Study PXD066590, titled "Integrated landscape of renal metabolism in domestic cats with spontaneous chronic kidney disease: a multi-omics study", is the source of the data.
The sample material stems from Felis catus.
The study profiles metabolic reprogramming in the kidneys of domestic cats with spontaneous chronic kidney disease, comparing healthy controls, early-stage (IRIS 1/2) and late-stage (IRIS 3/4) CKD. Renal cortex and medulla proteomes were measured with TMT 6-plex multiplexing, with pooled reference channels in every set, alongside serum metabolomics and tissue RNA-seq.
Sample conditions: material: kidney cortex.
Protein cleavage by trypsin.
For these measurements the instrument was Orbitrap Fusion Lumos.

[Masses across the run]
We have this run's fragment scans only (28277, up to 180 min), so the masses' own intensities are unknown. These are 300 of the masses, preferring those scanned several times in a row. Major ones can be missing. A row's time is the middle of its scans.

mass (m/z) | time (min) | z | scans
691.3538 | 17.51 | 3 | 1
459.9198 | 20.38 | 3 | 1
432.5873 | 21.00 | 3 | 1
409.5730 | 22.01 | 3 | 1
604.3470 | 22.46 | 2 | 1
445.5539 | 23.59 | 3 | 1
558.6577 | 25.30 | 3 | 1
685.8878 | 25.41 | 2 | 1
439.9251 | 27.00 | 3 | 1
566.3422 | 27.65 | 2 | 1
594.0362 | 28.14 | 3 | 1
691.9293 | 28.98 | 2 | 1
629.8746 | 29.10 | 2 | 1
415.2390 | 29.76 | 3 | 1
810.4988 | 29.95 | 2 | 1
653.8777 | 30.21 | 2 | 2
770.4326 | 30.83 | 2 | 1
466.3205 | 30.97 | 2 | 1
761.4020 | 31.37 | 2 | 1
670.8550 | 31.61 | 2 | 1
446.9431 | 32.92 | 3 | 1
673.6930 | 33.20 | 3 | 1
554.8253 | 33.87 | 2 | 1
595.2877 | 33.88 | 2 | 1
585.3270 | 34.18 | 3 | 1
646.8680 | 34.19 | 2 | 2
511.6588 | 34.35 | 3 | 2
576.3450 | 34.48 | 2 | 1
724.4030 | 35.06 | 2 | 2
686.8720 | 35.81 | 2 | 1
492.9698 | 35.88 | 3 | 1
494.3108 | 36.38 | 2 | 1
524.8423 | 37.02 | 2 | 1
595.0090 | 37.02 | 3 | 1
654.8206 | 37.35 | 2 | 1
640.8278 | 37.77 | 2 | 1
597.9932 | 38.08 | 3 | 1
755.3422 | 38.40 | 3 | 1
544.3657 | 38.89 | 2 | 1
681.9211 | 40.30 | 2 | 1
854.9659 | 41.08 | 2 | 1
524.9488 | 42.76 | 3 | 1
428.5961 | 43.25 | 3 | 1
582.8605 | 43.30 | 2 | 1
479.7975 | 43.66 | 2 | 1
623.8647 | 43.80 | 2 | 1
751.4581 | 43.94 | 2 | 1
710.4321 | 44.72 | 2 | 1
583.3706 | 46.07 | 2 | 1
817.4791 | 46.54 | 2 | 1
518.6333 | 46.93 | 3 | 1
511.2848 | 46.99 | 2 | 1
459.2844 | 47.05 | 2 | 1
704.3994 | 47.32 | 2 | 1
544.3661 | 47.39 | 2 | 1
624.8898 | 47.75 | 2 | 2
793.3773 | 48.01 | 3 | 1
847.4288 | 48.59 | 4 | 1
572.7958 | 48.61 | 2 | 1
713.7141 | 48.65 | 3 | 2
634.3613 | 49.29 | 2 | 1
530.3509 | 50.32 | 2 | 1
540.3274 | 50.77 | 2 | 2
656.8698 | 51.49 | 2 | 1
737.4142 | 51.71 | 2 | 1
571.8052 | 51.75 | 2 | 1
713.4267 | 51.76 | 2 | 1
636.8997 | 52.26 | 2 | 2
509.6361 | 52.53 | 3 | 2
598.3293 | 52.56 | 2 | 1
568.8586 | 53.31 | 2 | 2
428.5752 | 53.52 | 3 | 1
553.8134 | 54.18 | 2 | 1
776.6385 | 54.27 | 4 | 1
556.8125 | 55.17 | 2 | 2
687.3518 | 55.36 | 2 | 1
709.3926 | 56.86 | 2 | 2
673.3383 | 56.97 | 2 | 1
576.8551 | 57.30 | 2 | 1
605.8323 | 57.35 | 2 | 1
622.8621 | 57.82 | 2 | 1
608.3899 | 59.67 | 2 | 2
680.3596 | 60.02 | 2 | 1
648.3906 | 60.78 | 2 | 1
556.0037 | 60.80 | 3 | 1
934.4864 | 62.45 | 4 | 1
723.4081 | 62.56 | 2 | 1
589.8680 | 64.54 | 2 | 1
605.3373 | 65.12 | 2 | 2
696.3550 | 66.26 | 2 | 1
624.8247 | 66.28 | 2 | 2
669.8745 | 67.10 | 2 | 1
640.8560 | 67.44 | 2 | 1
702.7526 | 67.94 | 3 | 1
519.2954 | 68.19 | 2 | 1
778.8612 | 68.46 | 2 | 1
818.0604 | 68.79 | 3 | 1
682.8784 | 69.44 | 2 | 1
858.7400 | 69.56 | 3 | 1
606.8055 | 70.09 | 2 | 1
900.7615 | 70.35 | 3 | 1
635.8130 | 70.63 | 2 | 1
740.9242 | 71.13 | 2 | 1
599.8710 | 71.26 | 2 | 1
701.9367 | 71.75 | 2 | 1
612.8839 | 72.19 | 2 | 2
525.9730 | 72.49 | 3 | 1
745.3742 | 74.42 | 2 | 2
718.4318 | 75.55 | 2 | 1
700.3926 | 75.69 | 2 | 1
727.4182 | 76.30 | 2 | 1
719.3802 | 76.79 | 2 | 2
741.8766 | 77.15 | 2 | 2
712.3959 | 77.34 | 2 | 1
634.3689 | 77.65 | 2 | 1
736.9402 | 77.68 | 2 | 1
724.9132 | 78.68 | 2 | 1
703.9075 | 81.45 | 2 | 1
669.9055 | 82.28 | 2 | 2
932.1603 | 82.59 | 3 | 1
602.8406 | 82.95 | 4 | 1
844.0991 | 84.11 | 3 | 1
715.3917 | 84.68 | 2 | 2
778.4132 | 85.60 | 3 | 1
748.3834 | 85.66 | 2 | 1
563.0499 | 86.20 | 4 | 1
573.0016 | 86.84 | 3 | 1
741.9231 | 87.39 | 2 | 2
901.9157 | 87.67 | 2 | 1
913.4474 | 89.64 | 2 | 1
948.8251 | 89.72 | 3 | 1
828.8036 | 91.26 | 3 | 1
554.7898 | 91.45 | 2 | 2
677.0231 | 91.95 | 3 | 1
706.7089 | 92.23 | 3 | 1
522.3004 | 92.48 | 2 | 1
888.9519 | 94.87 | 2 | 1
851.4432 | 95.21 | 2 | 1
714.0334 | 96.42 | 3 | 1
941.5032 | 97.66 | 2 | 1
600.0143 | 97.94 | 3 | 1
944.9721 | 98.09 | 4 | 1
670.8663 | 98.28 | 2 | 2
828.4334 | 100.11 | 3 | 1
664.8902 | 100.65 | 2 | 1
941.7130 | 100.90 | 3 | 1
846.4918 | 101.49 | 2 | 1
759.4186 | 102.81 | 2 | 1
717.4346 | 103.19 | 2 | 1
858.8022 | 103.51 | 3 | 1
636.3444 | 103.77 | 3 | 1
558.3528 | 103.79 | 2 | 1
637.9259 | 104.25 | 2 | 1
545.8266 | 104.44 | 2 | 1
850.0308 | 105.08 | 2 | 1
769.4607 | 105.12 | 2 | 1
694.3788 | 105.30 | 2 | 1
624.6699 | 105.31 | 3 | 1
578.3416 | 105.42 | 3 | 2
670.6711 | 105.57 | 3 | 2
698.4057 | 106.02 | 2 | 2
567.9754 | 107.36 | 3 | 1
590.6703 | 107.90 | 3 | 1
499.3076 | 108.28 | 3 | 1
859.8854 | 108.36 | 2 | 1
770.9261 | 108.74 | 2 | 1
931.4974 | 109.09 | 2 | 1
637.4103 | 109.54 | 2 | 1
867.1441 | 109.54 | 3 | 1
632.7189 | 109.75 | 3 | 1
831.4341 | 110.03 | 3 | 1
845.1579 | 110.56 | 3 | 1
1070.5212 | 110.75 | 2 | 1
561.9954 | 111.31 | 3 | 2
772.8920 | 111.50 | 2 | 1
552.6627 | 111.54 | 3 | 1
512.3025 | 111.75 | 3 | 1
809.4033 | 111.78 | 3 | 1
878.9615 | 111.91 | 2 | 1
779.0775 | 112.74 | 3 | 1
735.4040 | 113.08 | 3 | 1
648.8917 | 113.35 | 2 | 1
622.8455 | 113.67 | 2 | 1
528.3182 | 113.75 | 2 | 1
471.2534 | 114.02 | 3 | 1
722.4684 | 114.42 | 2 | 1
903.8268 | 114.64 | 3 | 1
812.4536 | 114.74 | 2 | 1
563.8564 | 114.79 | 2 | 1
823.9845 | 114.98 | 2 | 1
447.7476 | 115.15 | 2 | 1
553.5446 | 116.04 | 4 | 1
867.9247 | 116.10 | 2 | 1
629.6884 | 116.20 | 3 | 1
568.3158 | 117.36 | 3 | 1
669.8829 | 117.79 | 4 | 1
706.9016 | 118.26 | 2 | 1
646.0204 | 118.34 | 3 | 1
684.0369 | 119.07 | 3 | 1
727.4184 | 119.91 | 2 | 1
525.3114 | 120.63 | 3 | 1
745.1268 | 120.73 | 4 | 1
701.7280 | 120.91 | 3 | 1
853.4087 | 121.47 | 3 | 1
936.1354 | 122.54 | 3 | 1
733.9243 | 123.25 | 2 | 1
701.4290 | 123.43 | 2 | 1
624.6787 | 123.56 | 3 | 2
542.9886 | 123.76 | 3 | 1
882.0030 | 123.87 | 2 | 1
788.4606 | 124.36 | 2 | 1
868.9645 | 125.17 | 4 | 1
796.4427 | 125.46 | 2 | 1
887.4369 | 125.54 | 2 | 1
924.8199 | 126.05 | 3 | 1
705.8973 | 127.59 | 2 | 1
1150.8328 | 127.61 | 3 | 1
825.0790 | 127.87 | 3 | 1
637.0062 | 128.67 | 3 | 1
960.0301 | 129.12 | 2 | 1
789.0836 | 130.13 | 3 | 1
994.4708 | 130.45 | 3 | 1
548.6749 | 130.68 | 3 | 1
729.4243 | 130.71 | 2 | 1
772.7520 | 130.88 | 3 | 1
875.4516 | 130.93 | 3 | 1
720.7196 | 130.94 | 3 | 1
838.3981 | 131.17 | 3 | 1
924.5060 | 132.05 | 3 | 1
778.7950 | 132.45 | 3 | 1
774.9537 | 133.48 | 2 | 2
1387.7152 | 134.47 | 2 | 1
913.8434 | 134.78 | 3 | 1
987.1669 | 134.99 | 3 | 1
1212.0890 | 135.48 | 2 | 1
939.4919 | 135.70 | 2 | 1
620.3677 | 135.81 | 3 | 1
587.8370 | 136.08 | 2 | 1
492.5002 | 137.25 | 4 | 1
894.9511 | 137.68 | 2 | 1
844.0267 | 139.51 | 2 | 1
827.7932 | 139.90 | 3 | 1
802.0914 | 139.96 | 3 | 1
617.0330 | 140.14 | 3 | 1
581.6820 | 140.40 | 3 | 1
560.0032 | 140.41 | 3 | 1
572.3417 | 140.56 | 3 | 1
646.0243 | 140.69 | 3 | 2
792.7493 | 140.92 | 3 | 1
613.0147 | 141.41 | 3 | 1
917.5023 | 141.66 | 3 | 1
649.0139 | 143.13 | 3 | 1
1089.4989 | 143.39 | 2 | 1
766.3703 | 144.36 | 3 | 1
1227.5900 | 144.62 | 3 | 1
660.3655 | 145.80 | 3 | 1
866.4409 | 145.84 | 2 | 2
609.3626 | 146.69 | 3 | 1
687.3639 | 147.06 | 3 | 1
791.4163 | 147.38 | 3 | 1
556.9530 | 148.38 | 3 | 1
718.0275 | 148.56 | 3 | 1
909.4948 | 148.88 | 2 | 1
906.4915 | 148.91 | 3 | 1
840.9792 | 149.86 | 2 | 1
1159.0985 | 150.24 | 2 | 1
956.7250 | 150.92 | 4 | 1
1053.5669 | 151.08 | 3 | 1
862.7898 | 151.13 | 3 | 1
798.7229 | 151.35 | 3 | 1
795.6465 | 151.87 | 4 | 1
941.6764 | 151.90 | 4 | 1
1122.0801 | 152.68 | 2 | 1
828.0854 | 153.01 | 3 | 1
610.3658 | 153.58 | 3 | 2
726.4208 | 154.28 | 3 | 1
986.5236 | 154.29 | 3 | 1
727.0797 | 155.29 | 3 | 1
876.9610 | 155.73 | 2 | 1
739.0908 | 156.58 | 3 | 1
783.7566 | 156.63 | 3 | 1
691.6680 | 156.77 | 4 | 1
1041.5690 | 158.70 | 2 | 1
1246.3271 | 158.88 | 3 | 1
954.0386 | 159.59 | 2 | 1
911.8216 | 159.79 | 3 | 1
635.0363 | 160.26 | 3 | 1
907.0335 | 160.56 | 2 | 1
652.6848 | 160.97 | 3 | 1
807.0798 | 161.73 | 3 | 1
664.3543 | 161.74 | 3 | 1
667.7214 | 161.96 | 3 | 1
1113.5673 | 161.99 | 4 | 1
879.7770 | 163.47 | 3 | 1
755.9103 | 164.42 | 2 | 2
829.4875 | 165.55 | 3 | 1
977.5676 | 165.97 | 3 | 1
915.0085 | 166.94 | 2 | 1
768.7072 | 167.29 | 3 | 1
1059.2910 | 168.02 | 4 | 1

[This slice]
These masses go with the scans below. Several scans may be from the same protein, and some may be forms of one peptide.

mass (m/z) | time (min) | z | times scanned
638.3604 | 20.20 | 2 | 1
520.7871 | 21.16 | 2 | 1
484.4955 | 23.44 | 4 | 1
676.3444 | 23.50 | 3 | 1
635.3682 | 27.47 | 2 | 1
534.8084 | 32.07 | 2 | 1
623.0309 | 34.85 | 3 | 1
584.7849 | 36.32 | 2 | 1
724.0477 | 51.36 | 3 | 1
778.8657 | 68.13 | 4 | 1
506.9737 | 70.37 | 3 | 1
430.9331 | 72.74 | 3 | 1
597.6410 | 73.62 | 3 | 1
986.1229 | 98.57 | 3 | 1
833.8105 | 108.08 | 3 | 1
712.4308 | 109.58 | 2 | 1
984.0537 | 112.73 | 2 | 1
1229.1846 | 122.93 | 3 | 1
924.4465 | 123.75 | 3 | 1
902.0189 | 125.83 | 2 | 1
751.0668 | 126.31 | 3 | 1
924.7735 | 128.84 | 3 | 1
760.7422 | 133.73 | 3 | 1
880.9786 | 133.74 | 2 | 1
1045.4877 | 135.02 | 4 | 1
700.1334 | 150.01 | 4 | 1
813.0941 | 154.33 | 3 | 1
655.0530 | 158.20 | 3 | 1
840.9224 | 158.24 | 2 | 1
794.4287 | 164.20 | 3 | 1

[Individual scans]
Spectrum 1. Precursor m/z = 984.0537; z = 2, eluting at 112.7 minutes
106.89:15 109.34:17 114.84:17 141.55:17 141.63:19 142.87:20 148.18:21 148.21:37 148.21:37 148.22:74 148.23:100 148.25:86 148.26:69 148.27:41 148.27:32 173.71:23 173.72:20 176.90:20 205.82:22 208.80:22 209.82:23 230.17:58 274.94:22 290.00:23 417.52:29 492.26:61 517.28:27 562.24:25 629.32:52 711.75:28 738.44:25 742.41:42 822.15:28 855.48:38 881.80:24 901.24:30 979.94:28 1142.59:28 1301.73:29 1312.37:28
Annotated peaks:
230.17 → intact tag
492.26 → b2
629.32 → b3
742.41 → b4
855.48 → b5
Suggested sequence: (tmt)-FDHILYTGSTAVGK(tmt)
Probability correct: 90%
From: Aldehyde dehydrogenase (ALDH3A2, A0ABI7XY13)

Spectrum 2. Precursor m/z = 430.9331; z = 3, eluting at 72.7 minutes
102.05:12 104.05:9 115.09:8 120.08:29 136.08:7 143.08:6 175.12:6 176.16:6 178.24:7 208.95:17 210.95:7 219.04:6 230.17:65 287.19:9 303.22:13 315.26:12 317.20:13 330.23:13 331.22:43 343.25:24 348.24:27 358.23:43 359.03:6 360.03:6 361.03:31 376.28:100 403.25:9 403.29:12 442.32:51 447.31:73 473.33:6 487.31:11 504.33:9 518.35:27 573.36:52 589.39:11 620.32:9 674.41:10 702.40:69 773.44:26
Annotated peaks:
102.05 → Imm-E
104.05 → Imm-M
115.09 → int. AA-CO
143.08 → int. AA
230.17 → intact tag
315.26 → a1
343.25 → b1
376.28 → y1
442.32 → b2
447.31 → y2
518.35 → y3
573.36 → b3
589.39 → y4
674.41 → a4
702.40 → b4
773.44 → b5
Suggested sequence: (tmt)-IVMEAAAK(tmt)
Probability correct: 99%
From: Aldehyde dehydrogenase (ALDH3A2, A0ABI7XY13)

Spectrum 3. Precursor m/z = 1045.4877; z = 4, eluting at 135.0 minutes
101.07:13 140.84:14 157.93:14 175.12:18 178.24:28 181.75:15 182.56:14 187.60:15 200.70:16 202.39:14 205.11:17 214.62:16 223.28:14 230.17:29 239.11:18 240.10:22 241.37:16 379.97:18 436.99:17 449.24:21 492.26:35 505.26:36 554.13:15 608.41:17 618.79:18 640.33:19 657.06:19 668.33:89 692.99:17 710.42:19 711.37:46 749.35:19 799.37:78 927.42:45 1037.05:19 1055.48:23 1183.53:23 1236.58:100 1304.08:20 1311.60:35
Annotated peaks:
101.07 → Imm-Q
175.12 → y1
230.17 → intact tag
449.24 → y3
505.26 → b3
618.79 → y10++
640.33 → a4
668.33 → b4
711.37 → y5
799.37 → b5
927.42 → b6
1055.48 → b7
1236.58 → y10
1311.60 → b9
Suggested sequence: (tmt)-GSMYMQQQQPLLSTQDFNMAADIDPQNADVYHHR
Probability correct: 90%
From: Translocase of outer mitochondrial membrane 70 (TOMM70, A0ABI7X7H0)

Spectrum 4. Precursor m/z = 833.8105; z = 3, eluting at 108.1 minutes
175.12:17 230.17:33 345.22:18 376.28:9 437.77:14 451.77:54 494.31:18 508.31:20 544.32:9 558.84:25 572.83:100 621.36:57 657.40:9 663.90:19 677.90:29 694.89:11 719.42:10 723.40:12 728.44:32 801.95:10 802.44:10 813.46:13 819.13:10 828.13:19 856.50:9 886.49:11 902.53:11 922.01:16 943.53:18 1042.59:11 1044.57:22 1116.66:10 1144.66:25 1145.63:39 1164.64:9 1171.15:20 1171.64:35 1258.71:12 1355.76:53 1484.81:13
Annotated peaks:
175.12 → y1
230.17 → intact tag
451.77 → b4++
508.31 → b5++
544.32 → y5
572.83 → b6++
621.36 → b7++
657.40 → y6
677.90 → b8++
719.42 → b9-H2O++
728.44 → y7
813.46 → b11-H2O++
828.13 → parent-NH3+++
856.50 → y8
886.49 → b12++
902.53 → b4
922.01 → b13++
943.53 → y9
1042.59 → b15++
1044.57 → y10
1116.66 → a6
1144.66 → b6
1145.63 → y11
1258.71 → y12
1355.76 → y13
1484.81 → y14
Suggested sequence: (tmt)-GEK(tmt)EIEPITTSQALQIAGR
Probability correct: 99%
From: ATP-dependent RNA helicase SUPV3L1, mitochondrial (SUPV3L1, A0ABI7Y7G0)

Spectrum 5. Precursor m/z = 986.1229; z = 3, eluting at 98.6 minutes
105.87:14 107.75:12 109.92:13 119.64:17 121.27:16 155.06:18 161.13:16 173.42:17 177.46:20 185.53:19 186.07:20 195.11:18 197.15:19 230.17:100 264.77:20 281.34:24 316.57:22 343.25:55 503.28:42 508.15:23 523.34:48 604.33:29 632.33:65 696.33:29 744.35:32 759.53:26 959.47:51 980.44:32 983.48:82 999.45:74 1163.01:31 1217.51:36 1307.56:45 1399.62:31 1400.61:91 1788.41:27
Annotated peaks:
230.17 → intact tag
343.25 → b1
503.28 → b2
523.34 → y2
604.33 → a3
632.33 → b3
744.35 → b10++
959.47 → b6
980.44 → parent-NH3+++
983.48 → y6
999.45 → y14++
1217.51 → b18++
1307.56 → y19++
Suggested sequence: (tmt)-LC(cam)EPTEPC(cam)RDLEEDC(cam)GNEFK(tmt)
Probability correct: 90%
From: Complement component C9 (C9, A0ABI8A5A3)

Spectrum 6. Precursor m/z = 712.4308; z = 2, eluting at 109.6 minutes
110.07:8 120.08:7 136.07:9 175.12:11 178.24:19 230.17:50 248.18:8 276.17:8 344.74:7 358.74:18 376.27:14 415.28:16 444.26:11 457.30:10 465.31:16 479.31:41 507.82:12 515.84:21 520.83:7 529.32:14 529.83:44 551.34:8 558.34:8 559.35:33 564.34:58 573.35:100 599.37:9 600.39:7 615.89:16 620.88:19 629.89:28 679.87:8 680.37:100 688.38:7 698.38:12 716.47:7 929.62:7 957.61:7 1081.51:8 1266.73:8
Annotated peaks: no ion series assigned
Suggested sequence: unidentified

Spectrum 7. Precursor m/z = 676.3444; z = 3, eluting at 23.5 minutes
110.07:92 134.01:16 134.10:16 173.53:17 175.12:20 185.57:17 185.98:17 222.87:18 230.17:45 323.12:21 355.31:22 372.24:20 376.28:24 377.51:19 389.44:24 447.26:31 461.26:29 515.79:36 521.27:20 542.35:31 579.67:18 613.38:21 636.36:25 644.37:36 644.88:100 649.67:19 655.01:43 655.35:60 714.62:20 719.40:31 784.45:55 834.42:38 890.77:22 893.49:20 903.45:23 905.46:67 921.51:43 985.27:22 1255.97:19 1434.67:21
Annotated peaks:
110.07 → Imm-H
230.17 → intact tag
372.24 → b2
376.28 → y1
461.26 → b8++
521.27 → b9-NH3++
542.35 → b4
613.38 → b5
636.36 → y3
655.01 → parent-CH4SO+++
655.35 → parent-CH4SO+++ isotope
719.40 → y4-CH4SO
784.45 → b7
834.42 → y5-CH4SO
905.46 → y6-CH4SO
921.51 → b8
Suggested sequence: (tmt)-AAVAAGNHHADM(ox)EMK(tmt)
Probability correct: 90%
Competing matches: (tmt)-AAVAAGNHHADMEM(ox)K(tmt) 10%
Too few site-determining ions to place the modification firmly.
From: peptidylprolyl isomerase (FKBP4, A0ABI7Z705)

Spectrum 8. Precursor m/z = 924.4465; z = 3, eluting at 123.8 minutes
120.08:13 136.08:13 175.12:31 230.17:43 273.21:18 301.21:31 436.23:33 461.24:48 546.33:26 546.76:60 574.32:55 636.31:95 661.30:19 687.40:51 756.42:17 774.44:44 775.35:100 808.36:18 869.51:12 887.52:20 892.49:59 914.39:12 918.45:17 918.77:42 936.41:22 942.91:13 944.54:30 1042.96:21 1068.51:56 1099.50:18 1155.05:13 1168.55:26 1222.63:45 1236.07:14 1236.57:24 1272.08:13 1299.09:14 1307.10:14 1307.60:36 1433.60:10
Annotated peaks:
120.08 → Imm-F
136.08 → Imm-Y
175.12 → y1
230.17 → intact tag
273.21 → a1
301.21 → b1
436.23 → y3
461.24 → b2
546.33 → a3
546.76 → y9++
574.32 → b3
636.31 → y5
661.30 → y11++
687.40 → b4
756.42 → b5-H2O
774.44 → b5
775.35 → y13++
808.36 → y7
869.51 → b6-H2O
887.52 → b6
914.39 → y15++
918.77 → parent-NH3+++
936.41 → y8
942.91 → y16++
944.54 → b7
1042.96 → y18++
1068.51 → b17++
1099.50 → y19++
1168.55 → b19++
1222.63 → b9
1236.07 → y21++
1236.57 → y21++ isotope
1433.60 → y12-NH3
Suggested sequence: (tmt)-AC(cam)LISLGYDVENDRQGDAEFNR
Probability correct: 99%
From: Actinin alpha 4 (ACTN4, A0ABI8AA22)

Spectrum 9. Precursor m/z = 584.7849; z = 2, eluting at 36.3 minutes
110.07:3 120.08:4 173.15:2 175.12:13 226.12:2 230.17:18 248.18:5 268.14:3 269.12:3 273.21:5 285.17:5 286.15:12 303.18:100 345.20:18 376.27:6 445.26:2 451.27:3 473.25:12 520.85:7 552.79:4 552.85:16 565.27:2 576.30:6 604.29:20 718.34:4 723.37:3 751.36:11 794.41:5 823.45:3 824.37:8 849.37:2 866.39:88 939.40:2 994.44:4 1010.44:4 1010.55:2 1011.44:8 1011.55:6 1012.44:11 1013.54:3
Annotated peaks:
120.08 → Imm-F
175.12 → y1
230.17 → intact tag
285.17 → y2-H2O
286.15 → y2-NH3
303.18 → y2
345.20 → b1
445.26 → a2
473.25 → b2
565.27 → y4
576.30 → a3
604.29 → b3
723.37 → a4
751.36 → b4
824.37 → y6
849.37 → b5-NH3
866.39 → b5
Suggested sequence: (tmt)-DQMFDQR
Probability correct: 99%
From: peptidylprolyl isomerase (FKBP4, A0ABI7Z705)

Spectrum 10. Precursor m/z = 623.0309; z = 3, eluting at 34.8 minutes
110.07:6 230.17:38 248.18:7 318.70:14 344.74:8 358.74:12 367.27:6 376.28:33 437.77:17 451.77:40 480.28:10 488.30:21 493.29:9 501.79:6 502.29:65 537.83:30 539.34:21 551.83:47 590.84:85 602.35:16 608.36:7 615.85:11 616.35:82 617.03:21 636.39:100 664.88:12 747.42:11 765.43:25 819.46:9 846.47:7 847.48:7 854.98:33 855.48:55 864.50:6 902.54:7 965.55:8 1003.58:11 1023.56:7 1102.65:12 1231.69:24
Annotated peaks:
230.17 → intact tag
318.70 → y3++
358.74 → b2++
376.28 → y1
451.77 → b4++
493.29 → b5-H2O++
502.29 → b5++
539.34 → y2
551.83 → b6++
616.35 → b7++
617.03 → parent-H2O+++
636.39 → y3
664.88 → b8++
747.42 → y4-H2O
765.43 → y4
847.48 → y5-NH3
864.50 → y5
902.54 → b4
965.55 → y6
1003.58 → b5
1102.65 → b6
1231.69 → b7
Suggested sequence: (tmt)-K(tmt)EGETVEPYK(tmt)
Probability correct: 99%
From: RNA helicase (DHX9, A0ABI7WE28)

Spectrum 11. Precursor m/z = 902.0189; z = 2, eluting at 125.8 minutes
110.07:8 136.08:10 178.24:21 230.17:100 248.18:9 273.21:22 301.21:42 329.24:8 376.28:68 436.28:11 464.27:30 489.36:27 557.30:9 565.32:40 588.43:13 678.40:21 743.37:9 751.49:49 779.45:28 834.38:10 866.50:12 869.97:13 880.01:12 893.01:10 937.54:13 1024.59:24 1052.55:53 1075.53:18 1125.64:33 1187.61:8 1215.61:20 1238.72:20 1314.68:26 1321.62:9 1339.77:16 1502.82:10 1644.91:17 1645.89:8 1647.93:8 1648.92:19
Annotated peaks:
136.08 → Imm-Y
230.17 → intact tag
273.21 → a1
301.21 → b1
376.28 → y1
436.28 → a2
464.27 → b2
489.36 → y2
565.32 → b3
588.43 → y3
678.40 → b4
751.49 → y4
779.45 → b5
893.01 → parent-H2O++
1024.59 → y7
1052.55 → b8
1125.64 → y8
1215.61 → b9
1238.72 → y9
1314.68 → b10
1339.77 → y10
1502.82 → y11
Suggested sequence: (tmt)-AYTLTSADYVLK(tmt)
Probability correct: 99%
From: renin (REN, A0ABI7Z074)

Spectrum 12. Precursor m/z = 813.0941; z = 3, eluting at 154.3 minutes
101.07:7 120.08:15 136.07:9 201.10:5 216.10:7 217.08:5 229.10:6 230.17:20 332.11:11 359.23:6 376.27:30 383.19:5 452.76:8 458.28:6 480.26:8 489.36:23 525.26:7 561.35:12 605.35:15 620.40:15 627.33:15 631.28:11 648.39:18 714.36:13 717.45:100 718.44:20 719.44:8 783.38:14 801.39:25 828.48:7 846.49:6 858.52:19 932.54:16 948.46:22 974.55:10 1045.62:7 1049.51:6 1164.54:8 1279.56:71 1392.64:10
Annotated peaks:
101.07 → Imm-Q
120.08 → Imm-F
136.07 → Imm-Y
201.10 → int. PM-CO
216.10 → int. SQ
217.08 → int. TD
229.10 → int. PM
230.17 → intact tag
332.11 → int. TDD
359.23 → y4++
376.27 → y1
480.26 → b2
489.36 → y2
620.40 → y3
627.33 → b3
714.36 → b4
717.45 → y4
783.38 → b5-H2O
801.39 → b5
828.48 → y5-NH3
932.54 → y6
948.46 → b6
1045.62 → y7
1049.51 → b7
1164.54 → b8
1279.56 → b9
1392.64 → b10
Suggested sequence: (tmt)-SYFSSFTDDIISQPMLK(tmt)
Probability correct: 99%
From: Translocase of outer mitochondrial membrane 70 (TOMM70, A0ABI7X7H0)

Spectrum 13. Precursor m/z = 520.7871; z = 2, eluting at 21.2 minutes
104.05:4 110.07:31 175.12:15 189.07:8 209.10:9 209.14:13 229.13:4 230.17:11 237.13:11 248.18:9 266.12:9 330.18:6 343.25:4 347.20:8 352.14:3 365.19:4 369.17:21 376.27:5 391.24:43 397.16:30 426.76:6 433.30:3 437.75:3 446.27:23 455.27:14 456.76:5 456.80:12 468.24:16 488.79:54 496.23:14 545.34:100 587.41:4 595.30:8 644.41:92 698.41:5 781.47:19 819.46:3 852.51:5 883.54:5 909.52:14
Annotated peaks:
104.05 → Imm-M
110.07 → Imm-H
175.12 → y1
189.07 → b2
209.10 → int. AH
209.14 → int. HV-CO
229.13 → y2-NH3
237.13 → int. HV
266.12 → int. GAH
330.18 → y3-NH3
347.20 → y3
365.19 → int. GAHV
369.17 → a4
391.24 → y7++
397.16 → b4
426.76 → y8++
446.27 → y4
455.27 → y9++
468.24 → a5
496.23 → b5
545.34 → y5
595.30 → b6
644.41 → y6
781.47 → y7
852.51 → y8
909.52 → y9
Suggested sequence: MGAHVVVTAR
Probability correct: 99%
From: 11-beta-hydroxysteroid dehydrogenase 1 (HSD11B1, A0ABI7W8E6)

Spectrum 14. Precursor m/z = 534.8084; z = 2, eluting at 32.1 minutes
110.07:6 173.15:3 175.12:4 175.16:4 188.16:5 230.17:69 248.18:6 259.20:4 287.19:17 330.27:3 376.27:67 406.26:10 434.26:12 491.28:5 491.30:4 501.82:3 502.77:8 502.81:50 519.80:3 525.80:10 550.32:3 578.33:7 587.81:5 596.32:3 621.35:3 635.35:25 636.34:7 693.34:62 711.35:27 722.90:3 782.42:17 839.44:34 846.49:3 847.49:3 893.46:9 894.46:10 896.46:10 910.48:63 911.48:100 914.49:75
Annotated peaks: no ion series assigned
Suggested sequence: none found

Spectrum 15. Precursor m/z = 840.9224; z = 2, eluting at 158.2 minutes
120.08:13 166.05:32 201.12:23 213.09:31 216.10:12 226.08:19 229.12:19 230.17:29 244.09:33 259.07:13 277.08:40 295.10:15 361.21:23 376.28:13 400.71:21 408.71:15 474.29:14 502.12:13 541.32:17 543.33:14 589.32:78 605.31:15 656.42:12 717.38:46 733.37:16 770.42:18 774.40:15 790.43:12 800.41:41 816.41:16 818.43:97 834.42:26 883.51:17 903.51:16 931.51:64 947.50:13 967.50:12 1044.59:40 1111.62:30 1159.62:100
Annotated peaks:
166.05 → y1
201.12 → int. LD-CO
216.10 → int. DQ-CO
229.12 → int. LD
230.17 → intact tag
244.09 → int. DQ
277.08 → y2-H2O
295.10 → y2
361.21 → b1
474.29 → b2
589.32 → b3
717.38 → b4
790.43 → a5
800.41 → b5-H2O
818.43 → b5
903.51 → a6
931.51 → b6
1044.59 → b7
1159.62 → b8
Suggested sequence: (tmt)-MLDQTLLDLNEM(ox)
Probability correct: 99%
From: Tropomyosin 3 (TPM3, A0ABI7ZJ59)

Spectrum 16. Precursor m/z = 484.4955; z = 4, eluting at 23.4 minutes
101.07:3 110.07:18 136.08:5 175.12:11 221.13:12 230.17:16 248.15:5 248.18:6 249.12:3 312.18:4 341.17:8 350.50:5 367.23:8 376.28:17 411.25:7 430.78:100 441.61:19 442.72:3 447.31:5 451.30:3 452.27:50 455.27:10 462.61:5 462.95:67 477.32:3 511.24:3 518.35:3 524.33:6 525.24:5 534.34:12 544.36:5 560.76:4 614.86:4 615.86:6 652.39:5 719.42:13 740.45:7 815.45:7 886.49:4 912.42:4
Annotated peaks:
101.07 → Imm-Q
110.07 → Imm-H
136.08 → Imm-Y
175.12 → y1
230.17 → intact tag
248.15 → b2++
312.18 → y2
350.50 → b7+++
367.23 → b1
411.25 → y3
524.33 → y4
525.24 → b7++
560.76 → b8++
652.39 → y5
815.45 → y6
886.49 → y7
912.42 → b6
Suggested sequence: (tmt)-HQADAC(cam)HAYQIVHR
Probability correct: 99%
From: Legumain (LGMN, A0ABI7XKC3)

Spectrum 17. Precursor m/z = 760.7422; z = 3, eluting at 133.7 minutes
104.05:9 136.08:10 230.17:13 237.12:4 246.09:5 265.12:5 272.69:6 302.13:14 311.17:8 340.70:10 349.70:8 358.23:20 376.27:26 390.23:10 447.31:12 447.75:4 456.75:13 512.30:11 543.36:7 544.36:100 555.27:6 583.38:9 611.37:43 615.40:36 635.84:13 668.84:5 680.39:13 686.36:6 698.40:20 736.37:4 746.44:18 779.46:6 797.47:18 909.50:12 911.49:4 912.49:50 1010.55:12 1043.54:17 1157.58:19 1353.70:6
Annotated peaks:
104.05 → Imm-M
136.08 → Imm-Y
230.17 → intact tag
237.12 → int. TY-CO
246.09 → int. MN
265.12 → int. TY
272.69 → y3++
302.13 → int. SVD
358.23 → b2
376.27 → y1
447.31 → y2
512.30 → b4
544.36 → y3
555.27 → int. PGVSVD
583.38 → a5
611.37 → b5
615.40 → y4
680.39 → b6-H2O
698.40 → b6
746.44 → y5
779.46 → b7-H2O
797.47 → b7
909.50 → y6
912.49 → b8
1010.55 → y7
1043.54 → b9
1157.58 → b10
1353.70 → b12-H2O
Suggested sequence: (tmt)-GAPGVSVDMNITYMAPAK(tmt)
Probability correct: 99%
From: Thioesterase domain-containing protein (ACOT13, A0ABI7ZDU6)

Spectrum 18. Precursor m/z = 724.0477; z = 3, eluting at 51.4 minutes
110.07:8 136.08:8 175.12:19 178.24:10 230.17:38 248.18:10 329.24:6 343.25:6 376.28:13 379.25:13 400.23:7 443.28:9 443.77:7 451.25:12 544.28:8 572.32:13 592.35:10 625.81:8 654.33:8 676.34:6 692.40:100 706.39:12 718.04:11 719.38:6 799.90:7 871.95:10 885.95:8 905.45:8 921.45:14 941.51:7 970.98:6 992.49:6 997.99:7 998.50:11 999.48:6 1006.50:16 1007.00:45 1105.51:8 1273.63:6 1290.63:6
Annotated peaks:
136.08 → Imm-Y
175.12 → y1
230.17 → intact tag
329.24 → b1
379.25 → y4++
400.23 → y3
443.28 → b2
443.77 → y5++
572.32 → b3
718.04 → parent-H2O+++
719.38 → b4
799.90 → y11++
885.95 → b11++
905.45 → b6
921.45 → y13++
992.49 → b7
998.50 → b13++
Suggested sequence: (tmt)-VNEFGESYEEK(tmt)PQR
Probability correct: 99%
From: Lipid scramblase CLPTM1L (CLPTM1L, A0ABI7VSQ5)

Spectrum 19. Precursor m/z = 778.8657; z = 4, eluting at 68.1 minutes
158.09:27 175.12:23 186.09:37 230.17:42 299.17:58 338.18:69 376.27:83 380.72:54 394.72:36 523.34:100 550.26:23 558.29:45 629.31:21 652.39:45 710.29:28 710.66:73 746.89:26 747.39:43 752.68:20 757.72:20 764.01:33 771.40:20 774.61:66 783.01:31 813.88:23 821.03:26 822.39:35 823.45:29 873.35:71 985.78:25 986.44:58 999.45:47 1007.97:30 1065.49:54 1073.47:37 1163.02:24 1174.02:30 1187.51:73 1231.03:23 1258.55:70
Compared with scan 5, the neutral mass is about 156.09 Da heavier. Shared peaks include that scan's y2 and y14++. Shifted by that mass, divided by the ion's charge: that scan's b10++ to 822.39 (b11++ here).
Annotated peaks:
230.17 → intact tag
376.27 → y1
394.72 → b4++
523.34 → y2
558.29 → b7++
629.31 → b13+++
652.39 → y3
710.66 → b15+++
764.01 → b16+++
771.40 → b4-NH3
774.61 → parent-NH3++++
783.01 → b17+++
813.88 → b11-NH3++
821.03 → b18+++
822.39 → b11++
823.45 → y5
999.45 → y14++
1007.97 → b14++
1065.49 → b15++
1163.02 → y17++
1174.02 → b17++
1231.03 → b18++
Suggested sequence: (tmt)-RLC(cam)EPTEPC(cam)RDLEEDC(cam)GNEFK(tmt)
Probability correct: 99%
From: Complement component C9 (C9, A0ABI8A5A3)

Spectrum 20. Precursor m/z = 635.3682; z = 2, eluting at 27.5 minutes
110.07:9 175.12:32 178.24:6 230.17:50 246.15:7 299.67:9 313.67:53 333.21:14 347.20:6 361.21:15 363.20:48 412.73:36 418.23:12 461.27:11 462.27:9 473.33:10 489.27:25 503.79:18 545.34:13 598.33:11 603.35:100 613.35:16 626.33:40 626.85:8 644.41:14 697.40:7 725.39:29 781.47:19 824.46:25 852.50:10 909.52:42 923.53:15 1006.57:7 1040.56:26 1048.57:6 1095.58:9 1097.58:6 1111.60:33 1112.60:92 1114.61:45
Relative to scan 13, this peptide measures about 229.16 Da heavier. Shared peaks include that scan's y1, y3, y5, y6, y7, y8 and y9. Moved by the same mass: that scan's b2 to 418.23, b4 to 626.33, b5 to 725.39, b6 to 824.46.
Annotated peaks:
110.07 → Imm-H
175.12 → y1
230.17 → intact tag
246.15 → y2
333.21 → a1
347.20 → y3
361.21 → b1
363.20 → b5++
412.73 → b6++
418.23 → b2
461.27 → a3
462.27 → b7++
489.27 → b3
503.79 → b8-H2O++
545.34 → y5
598.33 → a4
626.33 → b4
626.85 → parent-NH3++
644.41 → y6
697.40 → a5
725.39 → b5
781.47 → y7
824.46 → b6
852.50 → y8
909.52 → y9
923.53 → b7
1006.57 → b8-H2O
Suggested sequence: (tmt)-MGAHVVVTAR
Probability correct: 99%
From: 11-beta-hydroxysteroid dehydrogenase 1 (HSD11B1, A0ABI7W8E6)

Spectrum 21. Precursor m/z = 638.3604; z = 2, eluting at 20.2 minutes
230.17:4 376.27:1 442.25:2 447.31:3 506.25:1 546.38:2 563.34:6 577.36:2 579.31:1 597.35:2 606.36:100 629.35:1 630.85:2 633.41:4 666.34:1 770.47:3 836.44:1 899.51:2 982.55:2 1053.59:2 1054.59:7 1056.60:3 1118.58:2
Annotated peaks:
230.17 → intact tag
376.27 → y1
442.25 → b2-CH4SO
447.31 → y2
506.25 → b2
546.38 → y3
579.31 → b3-CH4SO
606.36 → parent-CH4SO++
629.35 → parent-H2O++
633.41 → y4
666.34 → b4-CH4SO
770.47 → y5
836.44 → b6-CH4SO
899.51 → y6
Suggested sequence: (tmt)-M(ox)EHSVAK(tmt)
Probability correct: 90%
From: 11-beta-hydroxysteroid dehydrogenase 1 (HSD11B1, A0ABI7W8E6)

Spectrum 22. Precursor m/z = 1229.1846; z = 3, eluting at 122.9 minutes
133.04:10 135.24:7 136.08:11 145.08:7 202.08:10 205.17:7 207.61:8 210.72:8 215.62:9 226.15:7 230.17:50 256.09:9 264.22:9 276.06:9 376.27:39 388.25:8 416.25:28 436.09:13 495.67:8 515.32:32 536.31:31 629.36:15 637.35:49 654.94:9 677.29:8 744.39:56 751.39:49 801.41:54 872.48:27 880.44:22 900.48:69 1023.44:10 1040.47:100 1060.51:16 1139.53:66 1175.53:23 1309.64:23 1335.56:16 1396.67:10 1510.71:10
Annotated peaks:
133.04 → Imm-C(cam)
136.08 → Imm-Y
202.08 → int. NS
230.17 → intact tag
276.06 → int. C(cam)D
376.27 → y1
388.25 → a1
416.25 → b1
436.09 → int. C(cam)DC(cam)
515.32 → b2
536.31 → y2
629.36 → b3
637.35 → y3
744.39 → b4
751.39 → y4
801.41 → b5
872.48 → a6
880.44 → y5
900.48 → b6
1023.44 → y6-NH3
1040.47 → y6
1060.51 → b7
1139.53 → y7
1175.53 → b8
1309.64 → y9
1335.56 → b9
1396.67 → y10
1510.71 → y11
Suggested sequence: (tmt)-WVNDGVC(cam)DC(cam)C(cam)DGTDEYNSGIVC(cam)ENTC(cam)K(tmt)
Probability correct: 99%
From: Glucosidase 2 subunit beta (PRKCSH, A0ABI7ZR54)

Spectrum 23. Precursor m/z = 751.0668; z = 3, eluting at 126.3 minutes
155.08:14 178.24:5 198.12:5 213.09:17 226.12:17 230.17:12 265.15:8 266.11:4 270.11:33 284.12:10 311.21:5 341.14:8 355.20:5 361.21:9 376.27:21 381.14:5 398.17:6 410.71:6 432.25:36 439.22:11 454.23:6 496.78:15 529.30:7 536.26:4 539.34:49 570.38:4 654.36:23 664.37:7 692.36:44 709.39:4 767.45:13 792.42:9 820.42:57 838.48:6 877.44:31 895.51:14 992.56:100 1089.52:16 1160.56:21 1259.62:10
Annotated peaks:
155.08 → int. GP
213.09 → int. PD
226.12 → int. PGA
230.17 → intact tag
270.11 → int. GPD
284.12 → int. PDA
341.14 → int. GPDA
361.21 → b1
376.27 → y1
398.17 → int. QGPD
432.25 → b2
454.23 → int. PGALD
496.78 → y7++
529.30 → b3
539.34 → y2
654.36 → y3
664.37 → a4
692.36 → b4
767.45 → y4
792.42 → a5
820.42 → b5
838.48 → y5
877.44 → b6
895.51 → y6
992.56 → y7
1089.52 → b8
1160.56 → b9
1259.62 → b10
Suggested sequence: (tmt)-MAPYQGPDAVPGALDYK(tmt)
Probability correct: 99%
From: Actinin alpha 4 (ACTN4, A0ABI8AA22)

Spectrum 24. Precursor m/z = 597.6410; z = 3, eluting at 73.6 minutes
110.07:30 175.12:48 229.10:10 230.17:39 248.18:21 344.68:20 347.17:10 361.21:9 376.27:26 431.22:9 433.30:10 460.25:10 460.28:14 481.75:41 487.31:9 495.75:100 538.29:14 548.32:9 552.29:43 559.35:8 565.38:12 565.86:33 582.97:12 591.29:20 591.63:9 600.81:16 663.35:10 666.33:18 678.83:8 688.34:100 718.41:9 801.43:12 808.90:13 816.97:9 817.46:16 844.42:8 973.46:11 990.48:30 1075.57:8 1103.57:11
Annotated peaks:
175.12 → y1
229.10 → int. PM
230.17 → intact tag
344.68 → y6++
347.17 → y3
431.22 → b6++
460.25 → y4
495.75 → b7++
552.29 → b8++
591.29 → y5
591.63 → parent-H2O+++
600.81 → b9++
666.33 → b10++
688.34 → y6
801.43 → y7
808.90 → b13++
844.42 → b6-NH3
973.46 → b7-NH3
990.48 → b7
1075.57 → a8
1103.57 → b8
Suggested sequence: (tmt)-REGMGTELPMIGDR
Probability correct: 99%
From: peptidylprolyl isomerase (FKBP4, A0ABI7Z705)

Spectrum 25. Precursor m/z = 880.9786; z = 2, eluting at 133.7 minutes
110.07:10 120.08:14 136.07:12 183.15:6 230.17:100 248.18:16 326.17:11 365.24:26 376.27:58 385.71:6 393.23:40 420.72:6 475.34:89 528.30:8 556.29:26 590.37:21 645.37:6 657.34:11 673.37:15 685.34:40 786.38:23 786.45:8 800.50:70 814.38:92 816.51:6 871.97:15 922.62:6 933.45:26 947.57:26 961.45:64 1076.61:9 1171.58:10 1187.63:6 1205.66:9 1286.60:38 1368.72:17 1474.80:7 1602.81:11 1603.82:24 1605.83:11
Annotated peaks:
120.08 → Imm-F
136.07 → Imm-Y
230.17 → intact tag
326.17 → int. PID
365.24 → a1
376.27 → y1
393.23 → b1
475.34 → y2
528.30 → a2
556.29 → b2
590.37 → y3
657.34 → a3
685.34 → b3
786.38 → a4
800.50 → y5
814.38 → b4
871.97 → parent-H2O++
933.45 → a5
947.57 → y6
961.45 → b5
1076.61 → y7
1171.58 → b7
1187.63 → y8-H2O
1205.66 → y8
1286.60 → b8
1368.72 → y9
Suggested sequence: (tmt)-YYEEFPIDVK(tmt)
Probability correct: 99%
From: N-acetylgalactosamine-6-sulfatase (GALNS, A0ABI7WMC6)

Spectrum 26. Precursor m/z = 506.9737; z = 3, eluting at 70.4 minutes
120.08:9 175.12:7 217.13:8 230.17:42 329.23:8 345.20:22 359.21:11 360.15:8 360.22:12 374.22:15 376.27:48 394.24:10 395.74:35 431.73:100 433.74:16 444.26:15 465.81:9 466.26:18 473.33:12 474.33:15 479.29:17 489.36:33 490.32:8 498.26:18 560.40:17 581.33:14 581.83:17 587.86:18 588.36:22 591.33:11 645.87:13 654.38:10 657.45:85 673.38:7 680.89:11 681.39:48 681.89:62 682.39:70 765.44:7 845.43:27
Annotated peaks:
120.08 → Imm-F
230.17 → intact tag
329.23 → y4++
345.20 → b1
374.22 → b4++
376.27 → y1
431.73 → b5++
444.26 → b2
489.36 → y2
560.40 → y3
587.86 → y8++
588.36 → y8++ isotope
591.33 → b3
657.45 → y4
845.43 → b5-NH3
Suggested sequence: (tmt)-DVFRDPALK(tmt)
Probability correct: 99%
From: 60S ribosomal protein L27 (RPL27, A0ABI7WPE6)

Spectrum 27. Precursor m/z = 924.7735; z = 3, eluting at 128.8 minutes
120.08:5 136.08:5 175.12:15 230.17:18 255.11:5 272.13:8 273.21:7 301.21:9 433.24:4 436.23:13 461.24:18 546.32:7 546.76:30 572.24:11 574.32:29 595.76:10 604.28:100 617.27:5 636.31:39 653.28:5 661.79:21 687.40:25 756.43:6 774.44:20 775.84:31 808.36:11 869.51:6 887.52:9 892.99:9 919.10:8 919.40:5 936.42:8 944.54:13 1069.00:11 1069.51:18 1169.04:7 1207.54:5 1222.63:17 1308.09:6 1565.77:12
Against scan 8, the neutral mass is about 0.98 Da heavier. Recurring here: scan 8's b7, b9, y1, y3, y5, y7, y8 and y9++. Shifted by that mass, divided by the ion's charge: scan 8's b17++ to 1069.00, b19++ to 1169.04, y11++ to 661.79, y13++ to 775.84.
Annotated peaks:
120.08 → Imm-F
136.08 → Imm-Y
175.12 → y1
230.17 → intact tag
272.13 → y2-NH3
273.21 → a1
301.21 → b1
433.24 → a2
436.23 → y3
461.24 → b2
546.32 → a3
546.76 → y9++
574.32 → b3
595.76 → y10-NH3++
604.28 → y10++
636.31 → y5
653.28 → y11-NH3++
661.79 → y11++
687.40 → b4
756.43 → b5-H2O
774.44 → b5
775.84 → y13++
808.36 → y7
869.51 → b6-H2O
887.52 → b6
919.10 → parent-NH3+++
936.42 → y8
944.54 → b7
1069.00 → b17++
1069.51 → b17++ isotope
1169.04 → b19++
1207.54 → y10
1222.63 → b9
1565.77 → b12
Suggested sequence: (tmt)-AC(cam)LISLGYDVEN(deam)DRQGDAEFNR
Probability correct: 99%
From: Actinin alpha 4 (ACTN4, A0ABI8AA22)

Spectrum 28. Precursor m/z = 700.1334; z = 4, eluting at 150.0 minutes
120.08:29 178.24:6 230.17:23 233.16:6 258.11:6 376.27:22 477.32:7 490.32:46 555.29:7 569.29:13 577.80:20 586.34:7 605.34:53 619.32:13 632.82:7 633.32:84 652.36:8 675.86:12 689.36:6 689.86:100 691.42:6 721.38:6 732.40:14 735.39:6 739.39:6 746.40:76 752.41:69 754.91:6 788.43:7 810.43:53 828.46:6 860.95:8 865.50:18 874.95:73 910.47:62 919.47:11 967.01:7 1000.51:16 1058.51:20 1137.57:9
Annotated peaks:
120.08 → Imm-F
230.17 → intact tag
258.11 → int. QE
376.27 → y1
490.32 → y2
569.29 → b8++
586.34 → b3
605.34 → y3
633.32 → b9++
689.86 → b10++
735.39 → y4-NH3
746.40 → b11++
752.41 → y4
810.43 → b12++
828.46 → b5
865.50 → y5
874.95 → b13++
910.47 → b14++
967.01 → b15++
1000.51 → b7
1137.57 → b8
Suggested sequence: (tmt)-IDQLEGDHQLIQEALIFDNK(tmt)
Probability correct: 99%
From: Actinin alpha 1 (ACTN1, A0ABI8ADT8)

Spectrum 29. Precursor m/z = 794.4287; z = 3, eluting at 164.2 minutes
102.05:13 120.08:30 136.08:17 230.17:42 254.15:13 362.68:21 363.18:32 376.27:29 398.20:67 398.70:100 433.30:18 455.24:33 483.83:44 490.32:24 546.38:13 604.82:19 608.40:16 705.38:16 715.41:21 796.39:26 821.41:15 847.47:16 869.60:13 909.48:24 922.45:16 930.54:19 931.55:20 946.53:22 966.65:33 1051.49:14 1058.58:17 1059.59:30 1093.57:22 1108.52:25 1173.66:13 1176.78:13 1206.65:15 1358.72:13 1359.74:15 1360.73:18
Annotated peaks:
102.05 → Imm-E
230.17 → intact tag
376.27 → y1
490.32 → y2
821.41 → b5
847.47 → y5
922.45 → b6
946.53 → y6
1051.49 → b7
1108.52 → b8
Suggested sequence: (tmt)-MTDIMTEGITIVEDINK(tmt)
Probability correct: 99%
From: Syntaxin binding protein 1 (STXBP1, A0ABI8ALC4)

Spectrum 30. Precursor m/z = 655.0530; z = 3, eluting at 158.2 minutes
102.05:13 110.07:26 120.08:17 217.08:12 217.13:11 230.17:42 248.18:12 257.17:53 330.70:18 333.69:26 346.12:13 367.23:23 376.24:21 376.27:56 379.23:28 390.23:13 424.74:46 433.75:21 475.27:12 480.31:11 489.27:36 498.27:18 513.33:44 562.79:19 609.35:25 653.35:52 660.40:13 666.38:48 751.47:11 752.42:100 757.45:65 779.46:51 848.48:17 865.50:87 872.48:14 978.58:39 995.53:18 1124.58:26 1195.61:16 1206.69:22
Annotated peaks:
102.05 → Imm-E
110.07 → Imm-H
120.08 → Imm-F
230.17 → intact tag
257.17 → y2++
330.70 → y3++
376.27 → y1
379.23 → y4++
513.33 → y2
653.35 → b3
660.40 → y3
752.42 → b4
757.45 → y4
865.50 → b5
872.48 → y5
978.58 → b6
1206.69 → b8
Suggested sequence: (tmt)-FFEVILIDPFHK(tmt)
Probability correct: 99%
From: Ribosomal protein L15 (FGF3, A0ABI7X0L6)

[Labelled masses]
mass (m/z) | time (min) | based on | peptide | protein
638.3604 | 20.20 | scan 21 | (tmt)-M(ox)EHSVAK(tmt) | HSD11B1
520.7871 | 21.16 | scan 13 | MGAHVVVTAR | HSD11B1
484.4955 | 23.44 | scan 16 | (tmt)-HQADAC(cam)HAYQIVHR | LGMN
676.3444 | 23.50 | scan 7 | (tmt)-AAVAAGNHHADM(ox)EMK(tmt) (site uncertain) | FKBP4
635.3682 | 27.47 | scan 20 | (tmt)-MGAHVVVTAR | HSD11B1
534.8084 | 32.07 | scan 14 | unknown | -
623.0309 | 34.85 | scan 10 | (tmt)-K(tmt)EGETVEPYK(tmt) | DHX9
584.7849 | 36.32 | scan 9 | (tmt)-DQMFDQR | FKBP4
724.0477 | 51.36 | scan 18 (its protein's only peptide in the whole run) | (tmt)-VNEFGESYEEK(tmt)PQR | CLPTM1L (rests on one peptide)
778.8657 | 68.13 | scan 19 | (tmt)-RLC(cam)EPTEPC(cam)RDLEEDC(cam)GNEFK(tmt) | Complement component C9 (A0ABI8A5A3)
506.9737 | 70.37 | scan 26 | (tmt)-DVFRDPALK(tmt) | RPL27
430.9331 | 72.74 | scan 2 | (tmt)-IVMEAAAK(tmt) | ALDH3A2
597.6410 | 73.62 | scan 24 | (tmt)-REGMGTELPMIGDR | FKBP4
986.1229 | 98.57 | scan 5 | (tmt)-LC(cam)EPTEPC(cam)RDLEEDC(cam)GNEFK(tmt) | Complement component C9 (A0ABI8A5A3)
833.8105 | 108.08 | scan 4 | (tmt)-GEK(tmt)EIEPITTSQALQIAGR | SUPV3L1
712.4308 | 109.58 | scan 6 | unknown | -
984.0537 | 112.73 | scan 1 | (tmt)-FDHILYTGSTAVGK(tmt) | ALDH3A2
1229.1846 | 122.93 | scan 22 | (tmt)-WVNDGVC(cam)DC(cam)C(cam)DGTDEYNSGIVC(cam)ENTC(cam)K(tmt) | PRKCSH
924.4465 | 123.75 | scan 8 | (tmt)-AC(cam)LISLGYDVENDRQGDAEFNR | ACTN4
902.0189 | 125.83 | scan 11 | (tmt)-AYTLTSADYVLK(tmt) | REN
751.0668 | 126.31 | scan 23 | (tmt)-MAPYQGPDAVPGALDYK(tmt) | ACTN4
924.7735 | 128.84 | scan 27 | (tmt)-AC(cam)LISLGYDVEN(deam)DRQGDAEFNR | ACTN4
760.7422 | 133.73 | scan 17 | (tmt)-GAPGVSVDMNITYMAPAK(tmt) | ACOT13
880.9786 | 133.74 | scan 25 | (tmt)-YYEEFPIDVK(tmt) | GALNS
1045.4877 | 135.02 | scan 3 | (tmt)-GSMYMQQQQPLLSTQDFNMAADIDPQNADVYHHR | TOMM70
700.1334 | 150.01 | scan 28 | (tmt)-IDQLEGDHQLIQEALIFDNK(tmt) | ACTN1
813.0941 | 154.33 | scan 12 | (tmt)-SYFSSFTDDIISQPMLK(tmt) | TOMM70
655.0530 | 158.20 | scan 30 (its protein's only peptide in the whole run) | (tmt)-FFEVILIDPFHK(tmt) | FGF3 (rests on one peptide)
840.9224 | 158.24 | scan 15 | (tmt)-MLDQTLLDLNEM(ox) | TPM3
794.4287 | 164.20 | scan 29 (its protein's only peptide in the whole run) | (tmt)-MTDIMTEGITIVEDINK(tmt) | STXBP1 (rests on one peptide)

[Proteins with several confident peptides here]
- Scans 1 and 2: 2 peptides of Aldehyde dehydrogenase (ALDH3A2, A0ABI7XY13). These scans cover residues 178-199 of its 515 residues.
- Scans 3 and 12: 2 peptides of Translocase of outer mitochondrial membrane 70 (TOMM70, A0ABI7X7H0). These scans cover residues 260-276 and 375-408 of its 609 residues.
- Scans 5 and 19: 2 peptides of Complement component C9 (C9, A0ABI8A5A3). These scans cover residues 86-106 of its 562 residues.
- Scans 7, 9 and 24: 3 peptides of peptidylprolyl isomerase (FKBP4, A0ABI7Z705). These scans cover residues 39-52, 180-186 and 427-441 of its 464 residues.
- Scans 8, 23 and 27: 2 peptides of Actinin alpha 4 (ACTN4, A0ABI8AA22). These scans cover residues 905-926 and 996-1012 of its 1078 residues.
- Scans 13, 20 and 21: 2 peptides of 11-beta-hydroxysteroid dehydrogenase 1 (HSD11B1, A0ABI7W8E6). These scans cover residues 57-66 and 199-205 of its 292 residues.